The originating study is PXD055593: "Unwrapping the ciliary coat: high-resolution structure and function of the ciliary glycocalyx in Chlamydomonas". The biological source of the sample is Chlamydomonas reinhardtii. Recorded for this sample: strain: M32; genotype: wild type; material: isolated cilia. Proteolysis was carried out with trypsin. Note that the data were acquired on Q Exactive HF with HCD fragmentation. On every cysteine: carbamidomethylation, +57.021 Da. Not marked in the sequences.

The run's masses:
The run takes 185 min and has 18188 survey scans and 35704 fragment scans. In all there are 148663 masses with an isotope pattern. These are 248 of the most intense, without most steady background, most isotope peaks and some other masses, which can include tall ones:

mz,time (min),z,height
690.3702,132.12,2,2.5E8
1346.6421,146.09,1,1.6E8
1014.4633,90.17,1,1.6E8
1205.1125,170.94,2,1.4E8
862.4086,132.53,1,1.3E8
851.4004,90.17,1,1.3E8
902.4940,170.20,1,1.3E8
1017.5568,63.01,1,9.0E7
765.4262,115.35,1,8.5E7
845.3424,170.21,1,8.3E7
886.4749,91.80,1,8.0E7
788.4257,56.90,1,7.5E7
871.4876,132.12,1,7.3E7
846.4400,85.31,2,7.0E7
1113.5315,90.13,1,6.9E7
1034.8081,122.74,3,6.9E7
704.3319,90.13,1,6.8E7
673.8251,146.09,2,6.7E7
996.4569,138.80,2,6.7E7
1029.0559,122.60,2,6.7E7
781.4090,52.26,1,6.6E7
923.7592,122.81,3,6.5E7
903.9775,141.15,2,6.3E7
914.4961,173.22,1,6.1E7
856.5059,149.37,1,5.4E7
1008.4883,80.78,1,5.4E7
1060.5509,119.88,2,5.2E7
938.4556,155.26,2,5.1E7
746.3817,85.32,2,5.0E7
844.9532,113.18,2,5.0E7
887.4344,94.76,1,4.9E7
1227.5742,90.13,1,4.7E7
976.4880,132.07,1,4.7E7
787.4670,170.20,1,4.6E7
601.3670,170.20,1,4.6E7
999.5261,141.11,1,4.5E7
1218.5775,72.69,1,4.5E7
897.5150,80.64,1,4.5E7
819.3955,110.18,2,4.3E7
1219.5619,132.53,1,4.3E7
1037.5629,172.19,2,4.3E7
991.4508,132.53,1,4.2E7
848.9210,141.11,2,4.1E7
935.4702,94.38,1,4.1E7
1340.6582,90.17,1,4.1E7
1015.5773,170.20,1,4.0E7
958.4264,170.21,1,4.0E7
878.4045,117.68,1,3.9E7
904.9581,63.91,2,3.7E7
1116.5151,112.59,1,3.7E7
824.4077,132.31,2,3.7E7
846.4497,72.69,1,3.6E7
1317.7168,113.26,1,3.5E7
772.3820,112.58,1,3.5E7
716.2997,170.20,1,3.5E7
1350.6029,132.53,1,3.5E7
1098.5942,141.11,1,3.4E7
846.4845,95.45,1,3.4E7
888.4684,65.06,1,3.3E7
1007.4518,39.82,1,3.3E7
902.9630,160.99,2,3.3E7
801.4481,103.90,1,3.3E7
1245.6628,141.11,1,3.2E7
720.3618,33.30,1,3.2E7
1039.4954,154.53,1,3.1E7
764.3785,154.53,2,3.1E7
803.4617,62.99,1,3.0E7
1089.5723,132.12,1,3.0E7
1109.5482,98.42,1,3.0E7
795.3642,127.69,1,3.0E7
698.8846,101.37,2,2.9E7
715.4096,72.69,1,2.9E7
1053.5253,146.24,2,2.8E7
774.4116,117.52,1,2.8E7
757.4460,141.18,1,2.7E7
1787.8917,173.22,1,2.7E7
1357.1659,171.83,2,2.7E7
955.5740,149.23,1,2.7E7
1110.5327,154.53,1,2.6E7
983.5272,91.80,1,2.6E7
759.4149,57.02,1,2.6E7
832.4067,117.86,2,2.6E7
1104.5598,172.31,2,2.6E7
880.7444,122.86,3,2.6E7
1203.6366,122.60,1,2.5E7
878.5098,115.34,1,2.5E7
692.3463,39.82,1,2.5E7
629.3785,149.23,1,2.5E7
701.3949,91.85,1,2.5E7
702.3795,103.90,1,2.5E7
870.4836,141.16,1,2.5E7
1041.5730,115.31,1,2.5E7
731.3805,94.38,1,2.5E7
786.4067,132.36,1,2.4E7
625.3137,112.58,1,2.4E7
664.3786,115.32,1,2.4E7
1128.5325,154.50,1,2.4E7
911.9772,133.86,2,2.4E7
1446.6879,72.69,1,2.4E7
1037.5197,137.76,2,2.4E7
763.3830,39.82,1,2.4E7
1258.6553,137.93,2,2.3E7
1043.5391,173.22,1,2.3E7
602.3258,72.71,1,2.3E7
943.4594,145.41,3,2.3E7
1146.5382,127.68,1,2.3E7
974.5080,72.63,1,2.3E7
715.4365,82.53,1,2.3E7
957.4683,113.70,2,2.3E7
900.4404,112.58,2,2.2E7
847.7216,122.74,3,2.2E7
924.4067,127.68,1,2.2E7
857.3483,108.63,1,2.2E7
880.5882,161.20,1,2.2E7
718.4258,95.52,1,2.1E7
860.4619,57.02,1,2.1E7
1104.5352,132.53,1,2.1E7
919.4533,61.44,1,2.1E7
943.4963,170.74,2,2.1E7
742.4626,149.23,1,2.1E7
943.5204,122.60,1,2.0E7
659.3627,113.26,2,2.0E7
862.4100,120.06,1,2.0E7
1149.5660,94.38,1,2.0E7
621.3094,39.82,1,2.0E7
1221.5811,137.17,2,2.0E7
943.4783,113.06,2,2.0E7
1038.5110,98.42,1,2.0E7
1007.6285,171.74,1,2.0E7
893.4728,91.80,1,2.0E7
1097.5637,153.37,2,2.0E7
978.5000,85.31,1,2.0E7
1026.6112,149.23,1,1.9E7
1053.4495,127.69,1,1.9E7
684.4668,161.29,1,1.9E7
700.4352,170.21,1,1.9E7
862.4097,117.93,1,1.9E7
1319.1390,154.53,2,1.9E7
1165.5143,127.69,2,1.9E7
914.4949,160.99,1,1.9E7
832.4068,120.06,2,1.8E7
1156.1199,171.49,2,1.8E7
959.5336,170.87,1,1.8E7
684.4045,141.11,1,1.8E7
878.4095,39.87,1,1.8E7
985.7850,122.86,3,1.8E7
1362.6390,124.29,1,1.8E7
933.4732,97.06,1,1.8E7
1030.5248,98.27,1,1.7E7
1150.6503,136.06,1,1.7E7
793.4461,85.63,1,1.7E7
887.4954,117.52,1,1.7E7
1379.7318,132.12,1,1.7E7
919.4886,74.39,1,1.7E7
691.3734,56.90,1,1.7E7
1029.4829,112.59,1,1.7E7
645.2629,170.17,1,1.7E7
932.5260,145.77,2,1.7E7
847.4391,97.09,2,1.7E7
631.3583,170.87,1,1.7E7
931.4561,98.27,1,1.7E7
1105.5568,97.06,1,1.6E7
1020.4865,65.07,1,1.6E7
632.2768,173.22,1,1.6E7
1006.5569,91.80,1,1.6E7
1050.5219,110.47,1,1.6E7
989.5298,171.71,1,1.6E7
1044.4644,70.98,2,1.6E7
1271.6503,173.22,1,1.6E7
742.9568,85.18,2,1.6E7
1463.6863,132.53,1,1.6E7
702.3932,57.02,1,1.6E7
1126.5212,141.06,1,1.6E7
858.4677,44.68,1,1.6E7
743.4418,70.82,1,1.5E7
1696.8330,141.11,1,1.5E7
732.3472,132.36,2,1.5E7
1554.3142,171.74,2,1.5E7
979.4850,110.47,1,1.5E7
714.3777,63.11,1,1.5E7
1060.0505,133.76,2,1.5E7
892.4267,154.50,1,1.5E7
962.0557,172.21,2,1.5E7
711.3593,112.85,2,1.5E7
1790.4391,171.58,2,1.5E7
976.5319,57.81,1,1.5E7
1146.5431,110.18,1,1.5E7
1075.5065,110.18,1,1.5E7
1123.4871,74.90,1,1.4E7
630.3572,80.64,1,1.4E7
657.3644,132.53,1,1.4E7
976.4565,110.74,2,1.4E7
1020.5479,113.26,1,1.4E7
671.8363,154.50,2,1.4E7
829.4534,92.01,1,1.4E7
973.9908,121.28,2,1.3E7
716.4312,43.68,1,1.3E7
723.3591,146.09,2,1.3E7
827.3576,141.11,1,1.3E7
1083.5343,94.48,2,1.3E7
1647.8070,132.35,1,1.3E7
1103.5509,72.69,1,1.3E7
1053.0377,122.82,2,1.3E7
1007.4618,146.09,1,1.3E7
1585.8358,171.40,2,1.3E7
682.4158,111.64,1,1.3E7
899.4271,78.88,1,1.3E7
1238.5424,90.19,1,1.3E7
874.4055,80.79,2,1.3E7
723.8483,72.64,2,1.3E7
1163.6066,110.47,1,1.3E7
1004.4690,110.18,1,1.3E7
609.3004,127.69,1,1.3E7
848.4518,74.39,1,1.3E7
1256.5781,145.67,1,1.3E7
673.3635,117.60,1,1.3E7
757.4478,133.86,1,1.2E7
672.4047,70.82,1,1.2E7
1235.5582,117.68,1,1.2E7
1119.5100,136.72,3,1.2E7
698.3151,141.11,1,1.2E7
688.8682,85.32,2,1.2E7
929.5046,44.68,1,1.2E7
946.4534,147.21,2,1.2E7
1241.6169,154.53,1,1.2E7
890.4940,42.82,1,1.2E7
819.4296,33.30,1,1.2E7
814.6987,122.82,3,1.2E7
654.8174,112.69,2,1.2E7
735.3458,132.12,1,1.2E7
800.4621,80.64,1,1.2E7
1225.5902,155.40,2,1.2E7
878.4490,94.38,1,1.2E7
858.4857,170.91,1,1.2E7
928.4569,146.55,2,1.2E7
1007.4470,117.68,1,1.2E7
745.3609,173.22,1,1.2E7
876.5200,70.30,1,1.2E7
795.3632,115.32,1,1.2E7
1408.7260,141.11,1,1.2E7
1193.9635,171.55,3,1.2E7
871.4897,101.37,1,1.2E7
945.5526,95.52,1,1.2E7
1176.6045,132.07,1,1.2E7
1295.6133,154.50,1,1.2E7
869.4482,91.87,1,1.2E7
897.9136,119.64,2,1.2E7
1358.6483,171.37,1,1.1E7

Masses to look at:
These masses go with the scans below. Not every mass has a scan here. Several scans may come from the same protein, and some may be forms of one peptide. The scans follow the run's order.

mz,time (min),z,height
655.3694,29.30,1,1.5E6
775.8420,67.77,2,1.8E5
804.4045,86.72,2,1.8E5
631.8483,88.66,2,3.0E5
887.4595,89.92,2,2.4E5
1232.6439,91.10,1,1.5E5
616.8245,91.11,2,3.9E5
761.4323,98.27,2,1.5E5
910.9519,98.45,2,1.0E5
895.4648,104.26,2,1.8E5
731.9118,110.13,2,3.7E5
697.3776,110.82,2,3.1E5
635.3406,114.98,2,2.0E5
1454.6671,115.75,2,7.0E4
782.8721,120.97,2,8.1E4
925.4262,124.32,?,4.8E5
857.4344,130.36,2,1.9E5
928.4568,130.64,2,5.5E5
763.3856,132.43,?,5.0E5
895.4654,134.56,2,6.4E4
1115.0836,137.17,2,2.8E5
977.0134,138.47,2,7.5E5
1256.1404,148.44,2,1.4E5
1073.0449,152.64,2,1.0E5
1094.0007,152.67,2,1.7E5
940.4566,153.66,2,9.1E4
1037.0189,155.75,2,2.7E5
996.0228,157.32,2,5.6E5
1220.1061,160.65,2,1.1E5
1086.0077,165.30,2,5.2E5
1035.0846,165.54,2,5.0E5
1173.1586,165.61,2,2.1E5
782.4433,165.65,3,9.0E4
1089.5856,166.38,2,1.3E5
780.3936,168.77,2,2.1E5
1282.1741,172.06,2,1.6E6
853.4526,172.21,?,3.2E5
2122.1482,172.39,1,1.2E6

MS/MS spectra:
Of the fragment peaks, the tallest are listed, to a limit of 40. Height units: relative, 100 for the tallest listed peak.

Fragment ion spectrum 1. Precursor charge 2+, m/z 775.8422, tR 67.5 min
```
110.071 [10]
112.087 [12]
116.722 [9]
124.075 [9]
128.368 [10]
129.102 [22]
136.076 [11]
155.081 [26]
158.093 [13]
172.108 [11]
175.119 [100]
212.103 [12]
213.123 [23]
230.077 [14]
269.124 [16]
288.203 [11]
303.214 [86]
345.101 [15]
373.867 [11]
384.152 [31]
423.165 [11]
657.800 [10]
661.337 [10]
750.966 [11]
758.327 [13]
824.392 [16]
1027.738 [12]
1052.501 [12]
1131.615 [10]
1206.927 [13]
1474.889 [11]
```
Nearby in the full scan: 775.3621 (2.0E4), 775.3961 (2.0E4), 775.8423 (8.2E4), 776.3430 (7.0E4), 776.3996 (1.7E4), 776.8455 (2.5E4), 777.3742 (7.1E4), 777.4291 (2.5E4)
Peptide: PGGGDDVESFGDDKR, probability 99%
From: Subtilase-like serine protease (VLE, A9ZNH0)
Marked peaks: y1 +R 175.12 | y2 +K 303.21 | y7 824.39 | y9 +VE 1052.50 | b2 +PG 155.08 | b3 +G 212.10 | b4 +G 269.12 | b5 +D 384.15 | y1-17 158.09 | int(GGD) 230.08 | imm. R-17 112.09

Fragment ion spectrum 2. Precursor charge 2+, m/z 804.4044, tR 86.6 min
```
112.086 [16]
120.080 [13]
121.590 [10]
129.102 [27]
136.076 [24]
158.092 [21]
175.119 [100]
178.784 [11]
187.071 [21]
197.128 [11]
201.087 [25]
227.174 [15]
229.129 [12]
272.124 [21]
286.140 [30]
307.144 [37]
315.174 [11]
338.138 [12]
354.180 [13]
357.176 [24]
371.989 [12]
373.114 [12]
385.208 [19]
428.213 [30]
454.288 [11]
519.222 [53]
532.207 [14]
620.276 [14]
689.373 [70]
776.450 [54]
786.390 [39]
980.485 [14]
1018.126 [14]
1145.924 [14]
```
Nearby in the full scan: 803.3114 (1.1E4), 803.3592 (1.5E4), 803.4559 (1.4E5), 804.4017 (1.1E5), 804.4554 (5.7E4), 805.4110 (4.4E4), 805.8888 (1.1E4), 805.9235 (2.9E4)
Peptide: not identified

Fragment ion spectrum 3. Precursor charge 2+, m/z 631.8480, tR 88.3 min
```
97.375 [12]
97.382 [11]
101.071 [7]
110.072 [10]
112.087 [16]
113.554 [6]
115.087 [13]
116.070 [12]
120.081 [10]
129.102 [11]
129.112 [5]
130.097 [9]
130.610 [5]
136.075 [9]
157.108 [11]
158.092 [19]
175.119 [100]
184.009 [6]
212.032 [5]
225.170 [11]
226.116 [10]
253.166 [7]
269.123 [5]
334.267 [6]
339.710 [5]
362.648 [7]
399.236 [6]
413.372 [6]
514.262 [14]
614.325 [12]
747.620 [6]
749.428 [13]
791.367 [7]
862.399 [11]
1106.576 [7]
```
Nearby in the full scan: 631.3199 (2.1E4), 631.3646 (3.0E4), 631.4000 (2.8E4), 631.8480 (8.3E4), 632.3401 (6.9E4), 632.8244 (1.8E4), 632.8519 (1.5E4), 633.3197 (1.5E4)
Peptide: RLEDYNALLR, probability 99%
From: FAP221 (D4P3R6)
Marked peaks: y1 +R 175.12 | y6 749.43 | y9 +LED 1106.58 | b3 +RLE 399.24 | b4 +D 514.26 | b6 +YN 791.37 | b7 +A 862.40 | y1-18 157.11 | y1-17 158.09 | b2-17 253.17 | a1 129.11 | imm. R-17 112.09 | imm. Y 136.08

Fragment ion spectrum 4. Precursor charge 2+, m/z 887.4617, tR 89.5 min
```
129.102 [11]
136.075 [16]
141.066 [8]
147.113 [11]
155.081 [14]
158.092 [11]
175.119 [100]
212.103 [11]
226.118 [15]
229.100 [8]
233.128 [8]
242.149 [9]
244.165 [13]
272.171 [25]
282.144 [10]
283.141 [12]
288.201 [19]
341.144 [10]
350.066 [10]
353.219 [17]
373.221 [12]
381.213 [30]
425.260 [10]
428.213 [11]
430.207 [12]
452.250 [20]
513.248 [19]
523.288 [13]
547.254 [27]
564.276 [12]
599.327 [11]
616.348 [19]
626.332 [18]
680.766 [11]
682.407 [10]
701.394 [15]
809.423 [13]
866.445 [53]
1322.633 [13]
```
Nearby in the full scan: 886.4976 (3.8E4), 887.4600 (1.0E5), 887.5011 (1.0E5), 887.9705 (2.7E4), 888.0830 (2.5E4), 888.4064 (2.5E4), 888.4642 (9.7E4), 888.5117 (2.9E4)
Peptide: (-17.03)-QAVVAAGAAADGPSAELHR, probability 90%
From: Uncharacterized protein (CHLRE_07g323250v5, A0A2K3DJ61)
Marked peaks: y1 +R 175.12 | y3 +LH 425.26 | y7 809.42 | y8 +G 866.45 | y14 1322.63 | b3 +(-17.03)-QAV 282.14 | b4 +V 381.21 | b5 +A 452.25 | b6 +A 523.29 | y1-17 158.09 | a2 155.08 | a4 353.22 | int(VAA) 242.15 | int(ADGP) 341.14

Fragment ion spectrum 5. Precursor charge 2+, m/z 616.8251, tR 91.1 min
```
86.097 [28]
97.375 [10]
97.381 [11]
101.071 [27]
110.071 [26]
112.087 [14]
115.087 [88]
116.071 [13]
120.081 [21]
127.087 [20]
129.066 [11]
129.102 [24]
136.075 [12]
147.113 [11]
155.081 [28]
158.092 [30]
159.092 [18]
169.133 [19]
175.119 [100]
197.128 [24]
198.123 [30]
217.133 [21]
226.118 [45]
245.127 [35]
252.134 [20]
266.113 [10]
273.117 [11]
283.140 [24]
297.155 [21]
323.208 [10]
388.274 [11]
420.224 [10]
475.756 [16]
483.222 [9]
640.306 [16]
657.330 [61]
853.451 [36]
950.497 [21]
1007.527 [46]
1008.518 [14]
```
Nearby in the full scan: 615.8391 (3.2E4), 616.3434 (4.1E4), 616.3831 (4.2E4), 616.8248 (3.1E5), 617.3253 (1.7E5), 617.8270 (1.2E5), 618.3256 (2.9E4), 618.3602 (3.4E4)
Peptide: PQGPPVPAQADR, probability 90%
From: Uncharacterized protein (CHLRE_13g562250v5, A0A2K3CZ11)
Marked peaks: y1 +R 175.12 | y6 657.33 | y8 +PV 853.45 | y9 +P 950.50 | y9^2 475.76 | y10 +G 1007.53 | b2 +PQ 226.12 | b3 +G 283.14 | y1-17 158.09 | y2-17 273.12 | y6-17 640.31 | b3-17 266.11 | a2 198.12 | int(GP-28) 127.09 | int(GP) 155.08 | int(PV-28) 169.13 | int(PV) 197.13 | int(GPP) 252.13 | int(PAQ) 297.16 | int(PAQAD) 483.22 | imm. Q 101.07 | imm. R-17 112.09

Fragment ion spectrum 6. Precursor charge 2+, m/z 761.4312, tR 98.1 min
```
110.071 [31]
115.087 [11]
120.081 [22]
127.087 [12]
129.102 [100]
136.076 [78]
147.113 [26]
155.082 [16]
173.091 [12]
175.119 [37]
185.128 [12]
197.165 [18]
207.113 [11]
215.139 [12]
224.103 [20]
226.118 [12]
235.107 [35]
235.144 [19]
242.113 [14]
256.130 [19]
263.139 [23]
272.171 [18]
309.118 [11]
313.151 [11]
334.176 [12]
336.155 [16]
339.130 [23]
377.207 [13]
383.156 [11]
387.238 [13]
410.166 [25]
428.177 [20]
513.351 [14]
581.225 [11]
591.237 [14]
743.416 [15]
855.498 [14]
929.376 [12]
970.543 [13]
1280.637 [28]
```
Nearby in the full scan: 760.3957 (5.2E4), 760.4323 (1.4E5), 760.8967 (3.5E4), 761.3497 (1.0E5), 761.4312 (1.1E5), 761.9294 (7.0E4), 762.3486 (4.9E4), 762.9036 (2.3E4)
Peptide: KLYFDLNDRPLK, probability 80%
From: Dynein 14 kDa light chain, flagellar outer arm (Q39591), if the peptide is right
Marked peaks: y1 +K 147.11 | y4 +RPL 513.35 | y7 +LND 855.50 | y8 +D 970.54 | y1-18 129.10 | b3-18 387.24 | imm. F 120.08 | imm. Y 136.08

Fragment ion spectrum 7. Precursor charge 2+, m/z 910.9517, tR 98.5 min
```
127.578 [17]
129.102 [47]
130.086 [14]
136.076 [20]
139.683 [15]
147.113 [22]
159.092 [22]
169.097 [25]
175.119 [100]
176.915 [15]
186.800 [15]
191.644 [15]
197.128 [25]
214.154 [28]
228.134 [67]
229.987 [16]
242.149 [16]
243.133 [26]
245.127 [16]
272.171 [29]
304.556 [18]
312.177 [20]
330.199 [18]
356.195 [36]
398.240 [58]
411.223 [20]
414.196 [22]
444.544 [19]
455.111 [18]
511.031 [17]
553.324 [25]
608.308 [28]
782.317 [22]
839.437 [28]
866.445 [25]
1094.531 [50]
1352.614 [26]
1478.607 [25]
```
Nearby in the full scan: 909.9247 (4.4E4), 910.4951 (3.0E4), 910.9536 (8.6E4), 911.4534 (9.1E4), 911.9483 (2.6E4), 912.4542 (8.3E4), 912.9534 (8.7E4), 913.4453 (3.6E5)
Peptide: VQQLEEPWEEGALHR, probability 99%
From: Uncharacterized protein (CHLRE_13g562250v5, A0A2K3CZ11)
Marked peaks: y1 +R 175.12 | y2 +H 312.18 | y5 +GAL 553.32 | y9 1094.53 | y11 +EE 1352.61 | b2 +VQ 228.13 | b3 +Q 356.20 | int(GAL) 242.15 | imm. W 159.09

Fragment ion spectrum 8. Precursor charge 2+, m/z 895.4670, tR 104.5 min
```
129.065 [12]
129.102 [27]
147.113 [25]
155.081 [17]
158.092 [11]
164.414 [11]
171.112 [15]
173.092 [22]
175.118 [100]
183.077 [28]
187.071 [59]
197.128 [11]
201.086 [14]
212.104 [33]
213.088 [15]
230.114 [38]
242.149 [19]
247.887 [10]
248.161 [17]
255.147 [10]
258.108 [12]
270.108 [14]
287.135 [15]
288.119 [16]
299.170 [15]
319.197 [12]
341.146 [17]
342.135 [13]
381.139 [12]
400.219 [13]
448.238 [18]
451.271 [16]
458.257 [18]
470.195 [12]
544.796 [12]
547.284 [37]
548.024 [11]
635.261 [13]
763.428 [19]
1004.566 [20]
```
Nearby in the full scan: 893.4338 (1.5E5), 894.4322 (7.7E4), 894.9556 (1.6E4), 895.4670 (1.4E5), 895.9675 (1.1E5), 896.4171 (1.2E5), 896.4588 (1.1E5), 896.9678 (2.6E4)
Peptide: EAGETQAVLQTTIEATK, probability 95%
From: Uncharacterized protein (CHLRE_06g308000v5, A0A2K3DRH4)
Marked peaks: y1 +K 147.11 | y2 +T 248.16 | y3 +A 319.20 | y4 +E 448.24 | y7 +TTI 763.43 | y9 +LQ 1004.57 | b2 +EA 201.09 | b3 +G 258.11 | y1-18 129.10 | b2-18 183.08 | b5-18 470.20 | a2 173.09 | a3 230.11 | int(GET-18) 270.11 | int(GET) 288.12 | int(QAV) 299.17 | int(TQAV) 400.22

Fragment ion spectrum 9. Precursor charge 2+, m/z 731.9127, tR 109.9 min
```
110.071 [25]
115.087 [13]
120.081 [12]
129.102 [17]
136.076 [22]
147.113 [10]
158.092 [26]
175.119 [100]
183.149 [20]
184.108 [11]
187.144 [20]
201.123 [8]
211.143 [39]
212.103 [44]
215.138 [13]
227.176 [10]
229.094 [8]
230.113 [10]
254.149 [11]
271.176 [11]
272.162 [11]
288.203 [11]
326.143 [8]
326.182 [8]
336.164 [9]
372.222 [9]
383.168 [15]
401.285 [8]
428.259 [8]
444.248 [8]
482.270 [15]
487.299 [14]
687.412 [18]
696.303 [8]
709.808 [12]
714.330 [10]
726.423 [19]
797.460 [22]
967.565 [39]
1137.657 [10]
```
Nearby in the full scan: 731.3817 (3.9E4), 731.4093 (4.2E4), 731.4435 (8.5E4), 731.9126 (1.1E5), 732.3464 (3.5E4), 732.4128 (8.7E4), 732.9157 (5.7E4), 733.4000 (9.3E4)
Peptide: PNNGIGLAGVAPNLR, probability 99%
From: Subtilase-like serine protease (VLE, A9ZNH0)
Marked peaks: y1 +R 175.12 | y2 +L 288.20 | y7 726.42 | y8 +A 797.46 | y10 +GL 967.57 | y12 +GI 1137.66 | b2 +PN 212.10 | b3 +N 326.14 | b4 +G 383.17 | y1-17 158.09 | y2-17 271.18 | y4-17 482.27 | a2 184.11 | int(NN) 229.09

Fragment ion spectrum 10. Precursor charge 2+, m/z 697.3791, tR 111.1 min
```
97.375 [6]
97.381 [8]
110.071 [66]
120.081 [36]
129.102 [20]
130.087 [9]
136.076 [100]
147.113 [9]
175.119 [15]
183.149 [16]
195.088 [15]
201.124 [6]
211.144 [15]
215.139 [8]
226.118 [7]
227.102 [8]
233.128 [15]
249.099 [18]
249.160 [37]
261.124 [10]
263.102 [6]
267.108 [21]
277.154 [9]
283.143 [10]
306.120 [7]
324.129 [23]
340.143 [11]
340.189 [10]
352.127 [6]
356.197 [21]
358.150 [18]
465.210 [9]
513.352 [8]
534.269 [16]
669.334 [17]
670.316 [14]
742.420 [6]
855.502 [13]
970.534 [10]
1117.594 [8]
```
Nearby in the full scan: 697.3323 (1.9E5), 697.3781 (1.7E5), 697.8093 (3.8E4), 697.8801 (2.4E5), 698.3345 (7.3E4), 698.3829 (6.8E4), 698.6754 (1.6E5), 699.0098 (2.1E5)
Peptide: LYFDLNDRPLK, probability 99%
From: Dynein 14 kDa light chain, flagellar outer arm (Q39591)
Marked peaks: y1 +K 147.11 | y4 +RPL 513.35 | y6 +ND 742.42 | y7 +L 855.50 | y8 +D 970.53 | y9 +F 1117.59 | b2 +LY 277.15 | y1-18 129.10 | y1-17 130.09 | a2 249.16 | imm. F 120.08 | imm. Y 136.08

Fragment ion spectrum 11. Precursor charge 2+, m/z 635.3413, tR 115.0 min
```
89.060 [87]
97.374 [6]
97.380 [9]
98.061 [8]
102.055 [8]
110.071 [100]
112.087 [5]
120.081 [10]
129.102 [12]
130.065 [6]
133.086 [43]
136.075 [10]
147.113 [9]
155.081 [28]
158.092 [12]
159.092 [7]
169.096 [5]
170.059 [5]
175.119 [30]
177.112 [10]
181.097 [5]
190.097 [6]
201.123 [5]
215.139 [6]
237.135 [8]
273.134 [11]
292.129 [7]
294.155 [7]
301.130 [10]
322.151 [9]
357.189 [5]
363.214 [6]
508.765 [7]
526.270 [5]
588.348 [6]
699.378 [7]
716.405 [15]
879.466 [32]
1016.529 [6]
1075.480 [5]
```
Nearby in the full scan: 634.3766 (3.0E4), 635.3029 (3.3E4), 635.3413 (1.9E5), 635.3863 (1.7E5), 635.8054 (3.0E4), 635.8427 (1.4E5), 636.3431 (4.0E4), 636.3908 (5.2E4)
Peptide: PGVHYQTLAGAR, probability 99%
From: Subtilase-like serine protease (VLE, A9ZNH0)
Marked peaks: y1 +R 175.12 | y6 588.35 | y7 +Q 716.41 | y8 +Y 879.47 | y9 +H 1016.53 | y9^2 508.77 | b2 +PG 155.08 | y1-17 158.09 | y4-17 357.19 | y7-17 699.38 | int(TL) 215.14 | int(VH) 237.14 | int(HY-28) 273.13 | int(YQ) 292.13 | int(GVH) 294.16 | int(HY) 301.13 | imm. H 110.07 | imm. R-17 112.09 | imm. Y 136.08

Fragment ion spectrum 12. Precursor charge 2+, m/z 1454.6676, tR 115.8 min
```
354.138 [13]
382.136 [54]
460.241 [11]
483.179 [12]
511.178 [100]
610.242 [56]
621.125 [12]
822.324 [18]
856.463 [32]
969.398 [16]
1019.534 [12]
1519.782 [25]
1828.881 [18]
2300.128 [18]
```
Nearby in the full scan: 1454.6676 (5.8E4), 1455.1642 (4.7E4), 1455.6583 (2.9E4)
Peptide: (+42.01)-SDHEVETFESADAGASLTYPQQAGTVR, probability 60%
From: Eukaryotic translation initiation factor 5A (CHLRE_02g097400v5, A8I297), if the peptide is right
Marked peaks: y8 856.46 | y9 +Y 1019.53 | y15 1519.78 | b3 +(+42.01)-SDH 382.14 | b4 +E 511.18 | b5 +V 610.24 | b7-18 822.32 | b8-18 969.40 | a3 354.14

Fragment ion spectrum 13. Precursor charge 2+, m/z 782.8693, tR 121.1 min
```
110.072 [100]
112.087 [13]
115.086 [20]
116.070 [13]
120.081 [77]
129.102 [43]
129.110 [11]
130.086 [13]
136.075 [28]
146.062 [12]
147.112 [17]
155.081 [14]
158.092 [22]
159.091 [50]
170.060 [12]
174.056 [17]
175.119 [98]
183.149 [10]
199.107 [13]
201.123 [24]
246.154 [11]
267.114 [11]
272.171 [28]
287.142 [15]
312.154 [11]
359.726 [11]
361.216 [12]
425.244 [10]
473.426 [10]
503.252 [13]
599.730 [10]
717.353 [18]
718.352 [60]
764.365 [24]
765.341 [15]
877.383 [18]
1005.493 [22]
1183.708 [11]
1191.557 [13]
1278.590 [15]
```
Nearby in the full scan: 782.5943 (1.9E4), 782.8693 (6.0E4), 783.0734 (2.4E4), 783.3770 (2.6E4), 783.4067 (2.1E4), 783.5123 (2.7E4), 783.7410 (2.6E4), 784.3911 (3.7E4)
Peptide: (+42.01)-MLSWKDEEELSR, probability 99%
From: Uncharacterized protein (CHLRE_12g561500v5, A8JHN0)
Marked peaks: y1 +R 175.12 | y7 877.38 | y8 +K 1005.49 | y8^2 503.25 | y9 +W 1191.56 | y10 +S 1278.59 | b1 +(+42.01)-M 174.06 | b2 +L 287.14 | y1-17 158.09 | a1 146.06 | imm. R-17 112.09 | imm. W 159.09

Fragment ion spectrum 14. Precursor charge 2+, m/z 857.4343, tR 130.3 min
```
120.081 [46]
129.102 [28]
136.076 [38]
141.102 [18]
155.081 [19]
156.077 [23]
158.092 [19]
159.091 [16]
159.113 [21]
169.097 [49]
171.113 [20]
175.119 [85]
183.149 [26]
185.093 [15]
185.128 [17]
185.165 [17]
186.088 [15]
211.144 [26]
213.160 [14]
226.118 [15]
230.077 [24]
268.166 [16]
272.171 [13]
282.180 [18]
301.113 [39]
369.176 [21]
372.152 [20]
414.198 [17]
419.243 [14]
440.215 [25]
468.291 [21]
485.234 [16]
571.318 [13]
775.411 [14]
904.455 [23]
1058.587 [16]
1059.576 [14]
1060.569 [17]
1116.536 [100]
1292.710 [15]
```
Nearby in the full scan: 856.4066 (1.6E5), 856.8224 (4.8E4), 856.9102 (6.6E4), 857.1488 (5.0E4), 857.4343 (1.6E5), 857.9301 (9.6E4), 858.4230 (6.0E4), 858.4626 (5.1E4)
Peptide: LADNAIPDEGVAELMR, probability 99%
From: Uncharacterized protein (CHLRE_10g438500v5, A8IIT0)
Marked peaks: y1 +R 175.12 | y3 +LM 419.24 | y7 775.41 | y8 +E 904.46 | y10 +PD 1116.54 | b2 +LA 185.13 | b4 +DN 414.20 | b5 +A 485.23 | y1-17 158.09 | int(AIP) 282.18 | int(ADN) 301.11 | int(ADNA) 372.15

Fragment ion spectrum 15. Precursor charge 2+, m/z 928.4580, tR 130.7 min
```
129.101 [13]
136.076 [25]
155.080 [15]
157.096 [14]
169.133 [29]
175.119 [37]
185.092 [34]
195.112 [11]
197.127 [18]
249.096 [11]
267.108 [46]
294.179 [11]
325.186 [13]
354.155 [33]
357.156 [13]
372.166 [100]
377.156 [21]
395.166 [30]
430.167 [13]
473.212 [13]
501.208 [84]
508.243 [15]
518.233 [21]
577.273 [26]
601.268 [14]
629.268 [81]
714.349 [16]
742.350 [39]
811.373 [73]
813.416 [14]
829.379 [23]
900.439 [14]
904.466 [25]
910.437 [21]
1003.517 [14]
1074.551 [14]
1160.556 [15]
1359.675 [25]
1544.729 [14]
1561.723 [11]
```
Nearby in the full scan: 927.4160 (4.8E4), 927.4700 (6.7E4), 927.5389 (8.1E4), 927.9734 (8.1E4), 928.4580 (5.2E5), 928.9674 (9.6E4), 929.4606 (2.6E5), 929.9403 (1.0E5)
Peptide: GAPSPSPGMAVAMAAAGSAVR, probability 60%
From: Uncharacterized protein (CHLRE_14g631650v5, A0A2K3CYS3), if the peptide is right
Marked peaks: y1 +R 175.12 | y10 904.47 | y11 +V 1003.52 | y15 1359.68

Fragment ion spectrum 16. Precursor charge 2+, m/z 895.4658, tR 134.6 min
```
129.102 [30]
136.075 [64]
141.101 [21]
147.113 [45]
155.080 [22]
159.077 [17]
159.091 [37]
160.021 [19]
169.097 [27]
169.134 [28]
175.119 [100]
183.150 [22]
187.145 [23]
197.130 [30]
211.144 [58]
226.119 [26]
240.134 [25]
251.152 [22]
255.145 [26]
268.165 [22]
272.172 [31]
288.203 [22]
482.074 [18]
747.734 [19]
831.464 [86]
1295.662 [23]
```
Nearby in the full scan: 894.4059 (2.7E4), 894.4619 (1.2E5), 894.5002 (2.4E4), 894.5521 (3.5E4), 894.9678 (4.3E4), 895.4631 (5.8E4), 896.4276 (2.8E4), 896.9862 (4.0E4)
Peptide: none found

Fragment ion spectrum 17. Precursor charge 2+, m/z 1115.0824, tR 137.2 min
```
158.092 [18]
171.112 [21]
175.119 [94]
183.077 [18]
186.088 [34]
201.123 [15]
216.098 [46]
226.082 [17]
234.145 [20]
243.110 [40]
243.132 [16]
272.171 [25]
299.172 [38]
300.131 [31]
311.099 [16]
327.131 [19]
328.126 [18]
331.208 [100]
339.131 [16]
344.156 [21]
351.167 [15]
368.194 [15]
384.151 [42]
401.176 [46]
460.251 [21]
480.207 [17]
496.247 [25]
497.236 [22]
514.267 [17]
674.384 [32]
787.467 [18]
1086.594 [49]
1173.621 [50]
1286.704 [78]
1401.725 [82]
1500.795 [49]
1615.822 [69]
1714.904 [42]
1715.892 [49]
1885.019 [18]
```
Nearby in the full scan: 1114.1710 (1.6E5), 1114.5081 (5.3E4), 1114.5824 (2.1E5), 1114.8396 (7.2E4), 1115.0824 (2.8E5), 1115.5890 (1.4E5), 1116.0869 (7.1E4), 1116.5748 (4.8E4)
Peptide: TNQGLVDVDLSGNQITLEGVR picked at isotope +1, probability 99%
From: Uncharacterized protein (CHLRE_10g438500v5, A8IIT0)
Marked peaks: y1 +R 175.12 | y3 +GV 331.21 | y4 +E 460.25 | y6 +TL 674.38 | y7 +I 787.47 | y10 +GNQ 1086.59 | y11 +S 1173.62 | y12 +L 1286.70 | y13 +D 1401.73 | y14 +V 1500.80 | y15 +D 1615.82 | y16 +V 1714.90 | y18 +GL 1885.02 | b2 +TN 216.10 | b3 +Q 344.16 | b4 +G 401.18 | b5 +L 514.27 | y1-17 158.09 | b3-17 327.13 | b4-17 384.15 | b5-18 496.25 | b5-17 497.24 | int(GL) 171.11 | int(QG) 186.09 | int(LS) 201.12 | int(NQ) 243.11 | int(LE) 243.13 | int(QGL) 299.17 | int(NQG) 300.13

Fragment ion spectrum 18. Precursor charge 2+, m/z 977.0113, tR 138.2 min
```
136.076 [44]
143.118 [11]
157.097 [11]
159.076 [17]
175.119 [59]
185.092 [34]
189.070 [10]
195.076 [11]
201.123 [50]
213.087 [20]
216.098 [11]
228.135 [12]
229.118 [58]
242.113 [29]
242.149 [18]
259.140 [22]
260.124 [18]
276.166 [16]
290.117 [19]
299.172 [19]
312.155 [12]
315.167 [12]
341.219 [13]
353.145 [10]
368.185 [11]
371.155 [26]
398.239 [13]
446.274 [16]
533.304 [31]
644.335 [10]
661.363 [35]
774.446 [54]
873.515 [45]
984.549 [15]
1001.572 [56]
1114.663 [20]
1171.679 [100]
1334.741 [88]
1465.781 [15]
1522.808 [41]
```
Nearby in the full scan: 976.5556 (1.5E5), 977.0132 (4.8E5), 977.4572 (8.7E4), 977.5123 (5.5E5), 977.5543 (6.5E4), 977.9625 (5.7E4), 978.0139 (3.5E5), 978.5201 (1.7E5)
Peptide: VETTGMYGLQVIQSGITR, probability 99%
From: Subtilase-like serine protease (VLE, A9ZNH0)
Marked peaks: y1 +R 175.12 | y2 +T 276.17 | y4 +GI 446.27 | y5 +S 533.30 | y6 +Q 661.36 | y7 +I 774.45 | y8 +V 873.52 | y9 +Q 1001.57 | y10 +L 1114.66 | y11 +G 1171.68 | y12 +Y 1334.74 | y13 +M 1465.78 | y14 +G 1522.81 | b2 +VE 229.12 | y2-17 259.14 | y6-17 644.34 | y9-17 984.55 | b3-18 312.16 | a2 201.12 | int(TG) 159.08 | int(GM) 189.07 | int(QS) 216.10 | int(QV) 228.14 | int(TTG-18) 242.11 | int(LQ) 242.15 | int(TTG) 260.12 | int(TGM) 290.12 | int(GLQ) 299.17 | int(LQV) 341.22 | int(GLQV) 398.24 | imm. Y 136.08

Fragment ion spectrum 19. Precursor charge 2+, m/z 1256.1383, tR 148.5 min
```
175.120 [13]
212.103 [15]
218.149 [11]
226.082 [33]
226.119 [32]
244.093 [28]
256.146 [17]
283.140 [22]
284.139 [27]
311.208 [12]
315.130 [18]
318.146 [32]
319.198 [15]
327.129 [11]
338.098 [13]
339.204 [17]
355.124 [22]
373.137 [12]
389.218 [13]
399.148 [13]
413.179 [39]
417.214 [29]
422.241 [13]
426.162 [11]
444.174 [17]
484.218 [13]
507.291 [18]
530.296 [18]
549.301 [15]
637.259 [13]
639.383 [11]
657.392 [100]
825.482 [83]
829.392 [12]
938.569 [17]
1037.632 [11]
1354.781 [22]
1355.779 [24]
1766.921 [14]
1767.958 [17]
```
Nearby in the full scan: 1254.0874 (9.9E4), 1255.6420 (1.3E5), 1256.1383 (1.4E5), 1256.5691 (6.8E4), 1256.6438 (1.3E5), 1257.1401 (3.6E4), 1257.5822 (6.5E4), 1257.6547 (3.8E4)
Peptide: no peptide assigned

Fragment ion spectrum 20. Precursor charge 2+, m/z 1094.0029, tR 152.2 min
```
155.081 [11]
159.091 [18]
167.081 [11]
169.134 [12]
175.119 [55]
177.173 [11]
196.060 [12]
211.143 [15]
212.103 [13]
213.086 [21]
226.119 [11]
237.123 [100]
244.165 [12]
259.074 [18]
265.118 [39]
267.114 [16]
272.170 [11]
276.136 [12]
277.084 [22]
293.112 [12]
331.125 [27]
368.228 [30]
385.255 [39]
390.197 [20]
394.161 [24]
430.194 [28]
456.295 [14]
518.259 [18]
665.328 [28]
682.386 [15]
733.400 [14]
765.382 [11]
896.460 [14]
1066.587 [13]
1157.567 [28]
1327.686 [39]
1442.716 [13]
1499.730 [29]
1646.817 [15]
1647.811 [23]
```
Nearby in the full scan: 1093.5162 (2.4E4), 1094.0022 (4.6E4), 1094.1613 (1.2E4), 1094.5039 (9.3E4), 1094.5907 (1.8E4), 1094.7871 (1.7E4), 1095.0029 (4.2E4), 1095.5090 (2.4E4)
Peptide: TYEM(+15.99)FGDGLNFYNYAPIR, probability 99%
From: Subtilase-like serine protease (VLE, A9ZNH0)
Marked peaks: y1 +R 175.12 | y3 +PI 385.26 | y4 +A 456.30 | y6 +NY 733.40 | y7 +Y 896.46 | y9 +NF 1157.57 | y11 +GL 1327.69 | y12 +D 1442.72 | y13 +G 1499.73 | y14 +F 1646.82 | b2 +TY 265.12 | b3 +E 394.16 | y3-17 368.23 | a2 237.12 | int(PI) 211.14 | int(EM(+15.99)-18) 259.07 | int(EM(+15.99)) 277.08 | int(YE) 293.11 | y14 M+1 1647.81

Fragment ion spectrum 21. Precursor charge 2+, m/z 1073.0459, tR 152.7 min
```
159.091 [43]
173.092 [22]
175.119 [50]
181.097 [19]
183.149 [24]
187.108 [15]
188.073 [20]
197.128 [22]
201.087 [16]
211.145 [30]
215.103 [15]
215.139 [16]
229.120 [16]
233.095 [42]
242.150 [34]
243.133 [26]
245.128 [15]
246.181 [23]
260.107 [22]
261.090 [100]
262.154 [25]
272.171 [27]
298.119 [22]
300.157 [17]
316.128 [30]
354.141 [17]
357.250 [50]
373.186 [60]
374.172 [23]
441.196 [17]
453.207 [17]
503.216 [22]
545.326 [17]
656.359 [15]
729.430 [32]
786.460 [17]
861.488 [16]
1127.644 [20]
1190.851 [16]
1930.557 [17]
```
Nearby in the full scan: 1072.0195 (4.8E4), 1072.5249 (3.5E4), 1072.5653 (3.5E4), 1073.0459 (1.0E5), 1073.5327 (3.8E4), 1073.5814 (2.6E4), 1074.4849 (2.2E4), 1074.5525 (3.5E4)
Peptide: MELEWEAQGAGGVLQLGEVK picked at isotope +1, probability 90%
From: TIR domain-containing protein (CHLRE_01g054550v5, A0A2K3E8A0)
Marked peaks: y2 +VK 246.18 | y5 +LGE 545.33 | y7 +LQ 786.46 | y12 1127.64 | b2 +ME 261.09 | b3 +L 374.17 | b4 +E 503.22 | y6-17 656.36 | a2 233.10 | int(LGE) 300.16 | imm. W 159.09

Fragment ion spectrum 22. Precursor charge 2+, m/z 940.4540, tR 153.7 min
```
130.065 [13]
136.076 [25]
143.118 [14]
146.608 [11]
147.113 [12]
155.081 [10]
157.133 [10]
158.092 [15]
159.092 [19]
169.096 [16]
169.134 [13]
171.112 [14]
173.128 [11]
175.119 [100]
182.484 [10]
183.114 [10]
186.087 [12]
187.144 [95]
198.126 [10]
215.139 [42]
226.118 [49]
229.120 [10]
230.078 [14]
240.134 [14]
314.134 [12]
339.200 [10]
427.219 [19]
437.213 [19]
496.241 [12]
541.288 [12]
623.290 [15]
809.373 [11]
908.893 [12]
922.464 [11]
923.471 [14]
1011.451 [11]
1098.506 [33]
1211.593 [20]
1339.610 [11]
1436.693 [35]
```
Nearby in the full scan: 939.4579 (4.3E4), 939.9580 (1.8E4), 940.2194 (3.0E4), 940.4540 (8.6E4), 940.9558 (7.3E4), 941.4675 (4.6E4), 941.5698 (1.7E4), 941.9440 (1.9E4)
Peptide: TLNDPQLSTTWWFDR, probability 99%
From: Subtilase-like serine protease (VLE, A9ZNH0)
Marked peaks: y1 +R 175.12 | y3 +FD 437.21 | y4 +W 623.29 | y5 +W 809.37 | y8 +STT 1098.51 | y9 +L 1211.59 | y11 +PQ 1436.69 | b2 +TL 215.14 | y1-17 158.09 | a2 187.14 | int(PQ) 226.12 | int(ND) 230.08 | int(PQL) 339.20 | imm. W 159.09

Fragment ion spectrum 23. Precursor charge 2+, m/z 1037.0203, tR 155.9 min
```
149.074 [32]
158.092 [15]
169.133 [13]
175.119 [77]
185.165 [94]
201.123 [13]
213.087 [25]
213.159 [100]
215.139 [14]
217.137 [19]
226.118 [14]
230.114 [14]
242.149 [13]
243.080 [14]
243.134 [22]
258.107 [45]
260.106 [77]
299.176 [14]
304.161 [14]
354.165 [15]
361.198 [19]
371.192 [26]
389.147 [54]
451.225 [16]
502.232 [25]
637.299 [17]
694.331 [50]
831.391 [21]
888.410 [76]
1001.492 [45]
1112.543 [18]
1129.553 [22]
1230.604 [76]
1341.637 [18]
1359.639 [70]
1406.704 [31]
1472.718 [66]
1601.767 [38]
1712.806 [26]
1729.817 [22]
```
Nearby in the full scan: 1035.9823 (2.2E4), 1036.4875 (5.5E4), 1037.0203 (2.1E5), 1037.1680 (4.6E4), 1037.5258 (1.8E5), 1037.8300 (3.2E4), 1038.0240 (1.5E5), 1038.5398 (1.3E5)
Peptide: VLMQELETQLGHGWFER, probability 99%
From: CBS domain-containing protein (CHLRE_12g528000v5, A8J5B8)
Marked peaks: y1 +R 175.12 | y2 +E 304.16 | y3 +F 451.23 | y5 +GW 694.33 | y6 +H 831.39 | y7 +G 888.41 | y8 +L 1001.49 | y9 +Q 1129.55 | y10 +T 1230.60 | y11 +E 1359.64 | y12 +L 1472.72 | y13 +E 1601.77 | y14 +Q 1729.82 | b2 +VL 213.16 | y1-17 158.09 | y11-18 1341.64 | y14-17 1712.81 | a2 185.17 | int(EL-28) 215.14 | int(TQ) 230.11 | int(QL) 242.15 | int(EL) 243.13 | int(QE) 258.11 | int(MQ) 260.11 | int(QEL) 371.19 | int(MQE) 389.15 | int(LMQE) 502.23

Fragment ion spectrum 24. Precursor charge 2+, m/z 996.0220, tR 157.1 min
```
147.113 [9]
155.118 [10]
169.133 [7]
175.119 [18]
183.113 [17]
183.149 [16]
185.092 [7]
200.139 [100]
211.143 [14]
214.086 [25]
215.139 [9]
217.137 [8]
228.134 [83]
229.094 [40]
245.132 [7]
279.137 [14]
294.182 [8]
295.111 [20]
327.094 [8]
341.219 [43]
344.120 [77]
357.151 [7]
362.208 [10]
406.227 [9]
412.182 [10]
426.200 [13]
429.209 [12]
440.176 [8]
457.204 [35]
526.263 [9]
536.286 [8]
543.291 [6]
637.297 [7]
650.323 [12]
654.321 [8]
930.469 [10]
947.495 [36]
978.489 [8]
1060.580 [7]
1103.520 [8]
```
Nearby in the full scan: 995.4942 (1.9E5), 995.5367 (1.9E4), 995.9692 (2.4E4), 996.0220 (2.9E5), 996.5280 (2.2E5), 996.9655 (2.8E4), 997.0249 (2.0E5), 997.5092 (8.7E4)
Peptide: NILMSSGDLLPSLNNQFK, probability 90%
From: Subtilase-like serine protease (VLE, A9ZNH0)
Marked peaks: y1 +K 147.11 | y2 +F 294.18 | y4 +NQ 536.29 | y5 +N 650.32 | y8 +PSL 947.50 | y9 +L 1060.58 | b2 +NI 228.13 | b3 +L 341.22 | y8-17 930.47 | a2 200.14 | int(LP-28) 183.15 | int(PS) 185.09 | int(LP) 211.14 | int(LM-28) 217.14 | int(NN) 229.09 | int(LM) 245.13 | int(NNQ) 357.15 | int(SLNN) 429.21 | int(PSLNN) 526.26 | int(PSLNNQ) 654.32

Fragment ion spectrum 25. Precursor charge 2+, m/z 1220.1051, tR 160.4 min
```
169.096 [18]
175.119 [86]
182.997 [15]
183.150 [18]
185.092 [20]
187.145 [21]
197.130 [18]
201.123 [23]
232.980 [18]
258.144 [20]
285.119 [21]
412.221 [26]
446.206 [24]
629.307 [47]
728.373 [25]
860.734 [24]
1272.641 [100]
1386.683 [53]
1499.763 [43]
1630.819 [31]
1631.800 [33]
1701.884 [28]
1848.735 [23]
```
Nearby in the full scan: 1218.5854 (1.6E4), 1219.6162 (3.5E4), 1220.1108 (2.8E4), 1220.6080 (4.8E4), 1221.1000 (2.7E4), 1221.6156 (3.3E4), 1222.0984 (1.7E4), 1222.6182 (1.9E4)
Peptide: SGLYGTGTAMLNPANYVVYGYAR picked at isotope +1, probability 90%
From: Subtilase-like serine protease (VLE, A9ZNH0)
Marked peaks: y1 +R 175.12 | y5 629.31 | y6 +V 728.37 | y11 1272.64 | y12 +N 1386.68 | y13 +L 1499.76 | y14 +M 1630.82 | b3 +SGL 258.14 | int(PA) 169.10 | int(PANY) 446.21

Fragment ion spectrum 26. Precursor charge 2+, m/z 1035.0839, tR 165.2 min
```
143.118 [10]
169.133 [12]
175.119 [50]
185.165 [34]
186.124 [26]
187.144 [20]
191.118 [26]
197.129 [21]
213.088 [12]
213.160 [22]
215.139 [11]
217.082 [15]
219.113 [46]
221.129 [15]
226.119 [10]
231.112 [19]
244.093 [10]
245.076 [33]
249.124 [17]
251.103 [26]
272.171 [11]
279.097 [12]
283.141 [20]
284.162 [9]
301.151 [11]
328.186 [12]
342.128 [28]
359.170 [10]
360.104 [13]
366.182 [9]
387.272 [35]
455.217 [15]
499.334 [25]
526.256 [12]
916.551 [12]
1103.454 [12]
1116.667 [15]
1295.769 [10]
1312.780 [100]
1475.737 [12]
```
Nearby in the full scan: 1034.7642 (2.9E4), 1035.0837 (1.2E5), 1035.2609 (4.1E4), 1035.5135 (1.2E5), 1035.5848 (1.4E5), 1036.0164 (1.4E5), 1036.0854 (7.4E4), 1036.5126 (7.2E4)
Peptide: IVDEDGKPVSIVTLTDVLR, probability 90%
From: CBS domain-containing protein (CHLRE_12g528000v5, A8J5B8)
Marked peaks: y1 +R 175.12 | y3 +VL 387.27 | y8 916.55 | y10 +SI 1116.67 | y12 +PV 1312.78 | b2 +IV 213.16 | b3 +D 328.19 | y12-17 1295.77 | a2 185.17 | int(PVS) 284.16 | int(DGK) 301.15 | int(DED) 360.10

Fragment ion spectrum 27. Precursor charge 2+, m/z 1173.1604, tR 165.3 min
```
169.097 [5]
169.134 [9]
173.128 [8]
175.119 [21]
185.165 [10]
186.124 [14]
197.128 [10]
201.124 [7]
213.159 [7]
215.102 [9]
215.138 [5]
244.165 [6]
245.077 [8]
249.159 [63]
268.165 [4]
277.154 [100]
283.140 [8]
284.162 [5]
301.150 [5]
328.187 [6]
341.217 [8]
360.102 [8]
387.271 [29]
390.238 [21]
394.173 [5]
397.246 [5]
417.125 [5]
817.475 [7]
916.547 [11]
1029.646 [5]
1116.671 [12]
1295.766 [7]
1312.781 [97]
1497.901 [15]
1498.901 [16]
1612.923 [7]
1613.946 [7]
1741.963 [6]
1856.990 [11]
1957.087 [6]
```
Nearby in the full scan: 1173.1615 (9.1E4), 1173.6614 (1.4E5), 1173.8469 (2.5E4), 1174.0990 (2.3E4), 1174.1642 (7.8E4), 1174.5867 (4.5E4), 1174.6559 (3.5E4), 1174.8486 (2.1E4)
Compared with scan 26, this peptide measures about 276.15 Da heavier. Shared peaks include that scan's y1, y3, y8, y10 and y12.
Peptide: IYIVDEDGKPVSIVTLTDVLR, probability 99%
From: CBS domain-containing protein (CHLRE_12g528000v5, A8J5B8)
Marked peaks: y1 +R 175.12 | y3 +VL 387.27 | y7 817.48 | y8 +V 916.55 | y10 +SI 1116.67 | y12 +PV 1312.78 | y14 +GK 1497.90 | y15 +D 1612.92 | y16 +E 1741.96 | y17 +D 1856.99 | b2 +IY 277.15 | b3 +I 390.24 | y12-17 1295.77 | a2 249.16 | int(PV-28) 169.13 | int(SI-28) 173.13 | int(IV-28) 185.17 | int(GK) 186.12 | int(PV) 197.13 | int(SI) 201.12 | int(IV) 213.16 | int(VD) 215.10 | int(TL) 215.14 | int(DE) 245.08 | int(PVS) 284.16 | int(DGK) 301.15 | int(IVD) 328.19 | int(DED) 360.10 | int(PVSI) 397.25 | int(DEDG) 417.13 | y14 M+1 1498.90

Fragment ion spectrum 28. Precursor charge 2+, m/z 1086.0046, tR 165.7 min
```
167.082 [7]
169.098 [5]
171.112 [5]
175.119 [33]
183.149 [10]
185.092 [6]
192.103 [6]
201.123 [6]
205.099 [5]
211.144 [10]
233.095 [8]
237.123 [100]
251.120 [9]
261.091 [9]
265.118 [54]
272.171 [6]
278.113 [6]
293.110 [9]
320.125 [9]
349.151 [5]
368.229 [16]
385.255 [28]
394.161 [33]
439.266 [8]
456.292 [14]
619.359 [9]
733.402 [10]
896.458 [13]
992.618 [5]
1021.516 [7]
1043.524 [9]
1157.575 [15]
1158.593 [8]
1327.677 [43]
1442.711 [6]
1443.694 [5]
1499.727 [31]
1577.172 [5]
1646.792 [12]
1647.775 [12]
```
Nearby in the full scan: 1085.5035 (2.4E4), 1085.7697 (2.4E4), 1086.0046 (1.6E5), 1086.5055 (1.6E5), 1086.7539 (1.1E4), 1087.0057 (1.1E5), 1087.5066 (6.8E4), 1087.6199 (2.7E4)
Compared with scan 20, this peptide measures about 16.00 Da lighter. The peaks in common include that scan's y4, y6, y7, y9, y11, y12, y13 and y14.
Peptide: TYEMFGDGLNFYNYAPIR, probability 99%
From: Subtilase-like serine protease (VLE, A9ZNH0)
Marked peaks: y1 +R 175.12 | y3 +PI 385.26 | y4 +A 456.29 | y5 +Y 619.36 | y6 +N 733.40 | y7 +Y 896.46 | y8 +F 1043.52 | y9 +N 1157.58 | y11 +GL 1327.68 | y12 +D 1442.71 | y13 +G 1499.73 | y14 +F 1646.79 | b2 +TY 265.12 | b3 +E 394.16 | y3-17 368.23 | y4-17 439.27 | a2 237.12 | int(AP) 169.10 | int(GL) 171.11 | int(PI-28) 183.15 | int(FG) 205.10 | int(PI) 211.14 | int(EM-28) 233.10 | int(EM) 261.09 | int(YN) 278.11 | int(YE) 293.11 | int(FGD) 320.13 | int(NYA) 349.15

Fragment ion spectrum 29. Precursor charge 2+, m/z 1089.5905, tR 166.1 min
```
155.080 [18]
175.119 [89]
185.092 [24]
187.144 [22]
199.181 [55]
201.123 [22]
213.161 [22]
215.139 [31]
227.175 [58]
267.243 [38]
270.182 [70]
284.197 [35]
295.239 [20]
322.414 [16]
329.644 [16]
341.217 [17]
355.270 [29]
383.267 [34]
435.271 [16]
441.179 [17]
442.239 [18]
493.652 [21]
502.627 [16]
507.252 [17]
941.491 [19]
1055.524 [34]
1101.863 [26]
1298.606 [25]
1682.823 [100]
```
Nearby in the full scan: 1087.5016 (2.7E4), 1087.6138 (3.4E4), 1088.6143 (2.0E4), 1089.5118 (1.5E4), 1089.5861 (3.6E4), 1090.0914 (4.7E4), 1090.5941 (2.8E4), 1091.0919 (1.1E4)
Peptide: LLVGLPSSINENSAANYLFR, probability 90%
From: C-type lectin domain-containing protein (CHLRE_06g255200v5, A0A2K3DMC4)
Marked peaks: y1 +R 175.12 | y3 +LF 435.27 | y8 941.49 | y9 +N 1055.52 | y11 +NE 1298.61 | y15 1682.82 | b2 +LL 227.18 | b4 +VG 383.27 | a2 199.18 | a4 355.27 | int(PS) 185.09 | int(SI) 201.12 | int(LV) 213.16 | int(LVG) 270.18

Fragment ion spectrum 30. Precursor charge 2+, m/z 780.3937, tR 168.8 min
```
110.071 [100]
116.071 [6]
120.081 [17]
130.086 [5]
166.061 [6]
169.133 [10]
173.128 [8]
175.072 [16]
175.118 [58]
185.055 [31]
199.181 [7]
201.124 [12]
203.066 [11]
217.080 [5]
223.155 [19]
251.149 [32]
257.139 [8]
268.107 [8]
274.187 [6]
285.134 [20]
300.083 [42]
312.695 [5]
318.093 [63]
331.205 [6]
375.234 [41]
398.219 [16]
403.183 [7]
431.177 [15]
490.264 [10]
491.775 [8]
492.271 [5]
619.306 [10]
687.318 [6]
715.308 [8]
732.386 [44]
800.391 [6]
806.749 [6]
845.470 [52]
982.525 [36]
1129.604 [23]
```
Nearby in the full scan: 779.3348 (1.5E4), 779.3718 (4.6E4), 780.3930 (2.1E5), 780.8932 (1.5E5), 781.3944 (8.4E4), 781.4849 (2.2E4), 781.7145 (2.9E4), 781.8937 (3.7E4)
Peptide: DSDLFHLLEDTVR, probability 99%
From: Uncharacterized protein (CHLRE_13g562250v5, A0A2K3CZ11)
Marked peaks: y1 +R 175.12 | y2 +V 274.19 | y3 +T 375.23 | y4 +D 490.26 | y5 +E 619.31 | y6 +L 732.39 | y7 +L 845.47 | y8 +H 982.53 | y8^2 491.78 | y9 +F 1129.60 | b2 +DS 203.07 | b3 +D 318.09 | b4 +L 431.18 | b6 +FH 715.31 | b2-18 185.06 | b3-18 300.08 | a2 175.07 | a4 403.18 | int(TV-28) 173.13 | int(TV) 201.12 | int(DT) 217.08 | int(HL-28) 223.16 | int(HL) 251.15 | int(FH-28) 257.14 | int(FH) 285.13 | int(LFH) 398.22 | imm. H 110.07 | imm. F 120.08

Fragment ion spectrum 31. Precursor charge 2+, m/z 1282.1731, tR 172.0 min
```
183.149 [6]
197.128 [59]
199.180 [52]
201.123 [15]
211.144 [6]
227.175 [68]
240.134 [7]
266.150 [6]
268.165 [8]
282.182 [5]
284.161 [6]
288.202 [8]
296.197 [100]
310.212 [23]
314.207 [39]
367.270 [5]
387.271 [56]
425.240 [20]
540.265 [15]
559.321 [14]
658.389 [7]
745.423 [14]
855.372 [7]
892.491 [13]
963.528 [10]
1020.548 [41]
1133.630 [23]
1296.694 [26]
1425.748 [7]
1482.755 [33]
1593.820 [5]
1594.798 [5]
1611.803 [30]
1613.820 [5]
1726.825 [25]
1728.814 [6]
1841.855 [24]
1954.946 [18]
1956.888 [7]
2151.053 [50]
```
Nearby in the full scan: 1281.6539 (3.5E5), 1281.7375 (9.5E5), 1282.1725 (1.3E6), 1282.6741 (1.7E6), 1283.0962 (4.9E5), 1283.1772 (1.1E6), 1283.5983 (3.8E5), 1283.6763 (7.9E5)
Peptide: ILSVPVLDDEGEYLGAFSVGDVLR, probability 99%
From: CBS domain-containing protein (CHLRE_12g528000v5, A8J5B8)
Marked peaks: y2 +LR 288.20 | y3 +V 387.27 | y5 +GD 559.32 | y6 +V 658.39 | y7 +S 745.42 | y8 +F 892.49 | y9 +A 963.53 | y10 +G 1020.55 | y11 +L 1133.63 | y12 +Y 1296.69 | y13 +E 1425.75 | y14 +G 1482.76 | y15 +E 1611.80 | y16 +D 1726.83 | y17 +D 1841.86 | y18 +L 1954.95 | y20 +PV 2151.05 | b2 +IL 227.18 | b3 +S 314.21 | b3-18 296.20 | a2 199.18 | int(VP) 197.13 | int(LS) 201.12 | int(SVP-18) 266.15 | int(SVP) 284.16 | int(PVL) 310.21 | int(PVLD) 425.24 | int(PVLDD) 540.27

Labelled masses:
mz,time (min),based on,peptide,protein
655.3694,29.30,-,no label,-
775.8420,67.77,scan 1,PGGGDDVESFGDDKR,VLE
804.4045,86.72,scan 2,no label,-
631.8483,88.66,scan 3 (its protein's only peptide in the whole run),RLEDYNALLR,FAP221 (D4P3R6) (rests on one peptide)
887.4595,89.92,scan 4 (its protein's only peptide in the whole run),(-17.03)-QAVVAAGAAADGPSAELHR,Uncharacterized protein (A0A2K3DJ61) (rests on one peptide)
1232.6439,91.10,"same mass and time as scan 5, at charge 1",PQGPPVPAQADR,Uncharacterized protein (A0A2K3CZ11)
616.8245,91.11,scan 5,PQGPPVPAQADR,Uncharacterized protein (A0A2K3CZ11)
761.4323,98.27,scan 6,KLYFDLNDRPLK (uncertain),"Dynein 14 kDa light chain, flagellar outer arm (Q39591), if the peptide is right"
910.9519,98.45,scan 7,VQQLEEPWEEGALHR,Uncharacterized protein (A0A2K3CZ11)
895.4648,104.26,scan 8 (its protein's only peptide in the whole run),EAGETQAVLQTTIEATK,Uncharacterized protein (A0A2K3DRH4) (rests on one peptide)
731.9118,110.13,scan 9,PNNGIGLAGVAPNLR,VLE
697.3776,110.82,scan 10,LYFDLNDRPLK,"Dynein 14 kDa light chain, flagellar outer arm (Q39591)"
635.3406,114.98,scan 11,PGVHYQTLAGAR,VLE
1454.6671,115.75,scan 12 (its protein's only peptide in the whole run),(+42.01)-SDHEVETFESADAGASLTYPQQAGTVR (uncertain),"Eukaryotic translation initiation factor 5A (A8I297), if the peptide is right (rests on one peptide)"
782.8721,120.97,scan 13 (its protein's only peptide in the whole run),(+42.01)-MLSWKDEEELSR,Uncharacterized protein (A8JHN0) (rests on one peptide)
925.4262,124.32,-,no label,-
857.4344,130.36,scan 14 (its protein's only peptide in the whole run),LADNAIPDEGVAELMR,Uncharacterized protein (A8IIT0) (rests on one peptide)
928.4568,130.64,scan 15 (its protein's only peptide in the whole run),GAPSPSPGMAVAMAAAGSAVR (uncertain),"Uncharacterized protein (A0A2K3CYS3), if the peptide is right (rests on one peptide)"
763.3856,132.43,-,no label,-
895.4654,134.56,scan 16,no label,-
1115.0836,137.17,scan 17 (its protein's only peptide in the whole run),TNQGLVDVDLSGNQITLEGVR picked at isotope +1,Uncharacterized protein (A8IIT0) (rests on one peptide)
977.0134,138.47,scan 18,VETTGMYGLQVIQSGITR,VLE
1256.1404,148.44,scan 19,no label,-
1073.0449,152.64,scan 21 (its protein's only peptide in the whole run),MELEWEAQGAGGVLQLGEVK picked at isotope +1,TIR domain-containing protein (A0A2K3E8A0) (rests on one peptide)
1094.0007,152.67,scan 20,TYEM(+15.99)FGDGLNFYNYAPIR,VLE
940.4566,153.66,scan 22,TLNDPQLSTTWWFDR,VLE
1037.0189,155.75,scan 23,VLMQELETQLGHGWFER,CBS domain-containing protein (A8J5B8)
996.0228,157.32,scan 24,NILMSSGDLLPSLNNQFK,VLE
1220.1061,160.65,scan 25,SGLYGTGTAMLNPANYVVYGYAR picked at isotope +1,VLE
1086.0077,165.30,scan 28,TYEMFGDGLNFYNYAPIR,VLE
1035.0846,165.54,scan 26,IVDEDGKPVSIVTLTDVLR,CBS domain-containing protein (A8J5B8)
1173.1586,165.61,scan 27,IYIVDEDGKPVSIVTLTDVLR,CBS domain-containing protein (A8J5B8)
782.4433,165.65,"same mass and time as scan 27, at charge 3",IYIVDEDGKPVSIVTLTDVLR,CBS domain-containing protein (A8J5B8)
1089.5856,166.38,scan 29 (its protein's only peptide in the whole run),LLVGLPSSINENSAANYLFR,C-type lectin domain-containing protein (A0A2K3DMC4) (rests on one peptide)
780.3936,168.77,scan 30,DSDLFHLLEDTVR,Uncharacterized protein (A0A2K3CZ11)
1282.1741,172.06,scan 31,ILSVPVLDDEGEYLGAFSVGDVLR,CBS domain-containing protein (A8J5B8)
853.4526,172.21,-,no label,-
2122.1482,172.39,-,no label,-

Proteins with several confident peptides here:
- Scans 1, 9, 11, 18, 20, 22, 24, 25 and 28: 8 peptides of Subtilase-like serine protease (VLE, A9ZNH0). These scans cover residues 12-26, 175-189, 308-322, 517-534, 635-652, 791-813 and 1016-1045 of its 1117 residues.
- Scans 5, 7 and 30: 3 peptides of Uncharacterized protein (CHLRE_13g562250v5, A0A2K3CZ11). These scans cover residues 678-690, 1273-1287 and 1367-1378 of its 1471 residues.
- Scans 14 and 17: 2 peptides of Uncharacterized protein (CHLRE_10g438500v5, A8IIT0). These scans cover residues 83-98 and 243-263 of its 344 residues.
- Scans 23, 26, 27 and 31: 4 peptides of CBS domain-containing protein (CHLRE_12g528000v5, A8J5B8). These scans cover residues 52-92 and 346-366 of its 409 residues.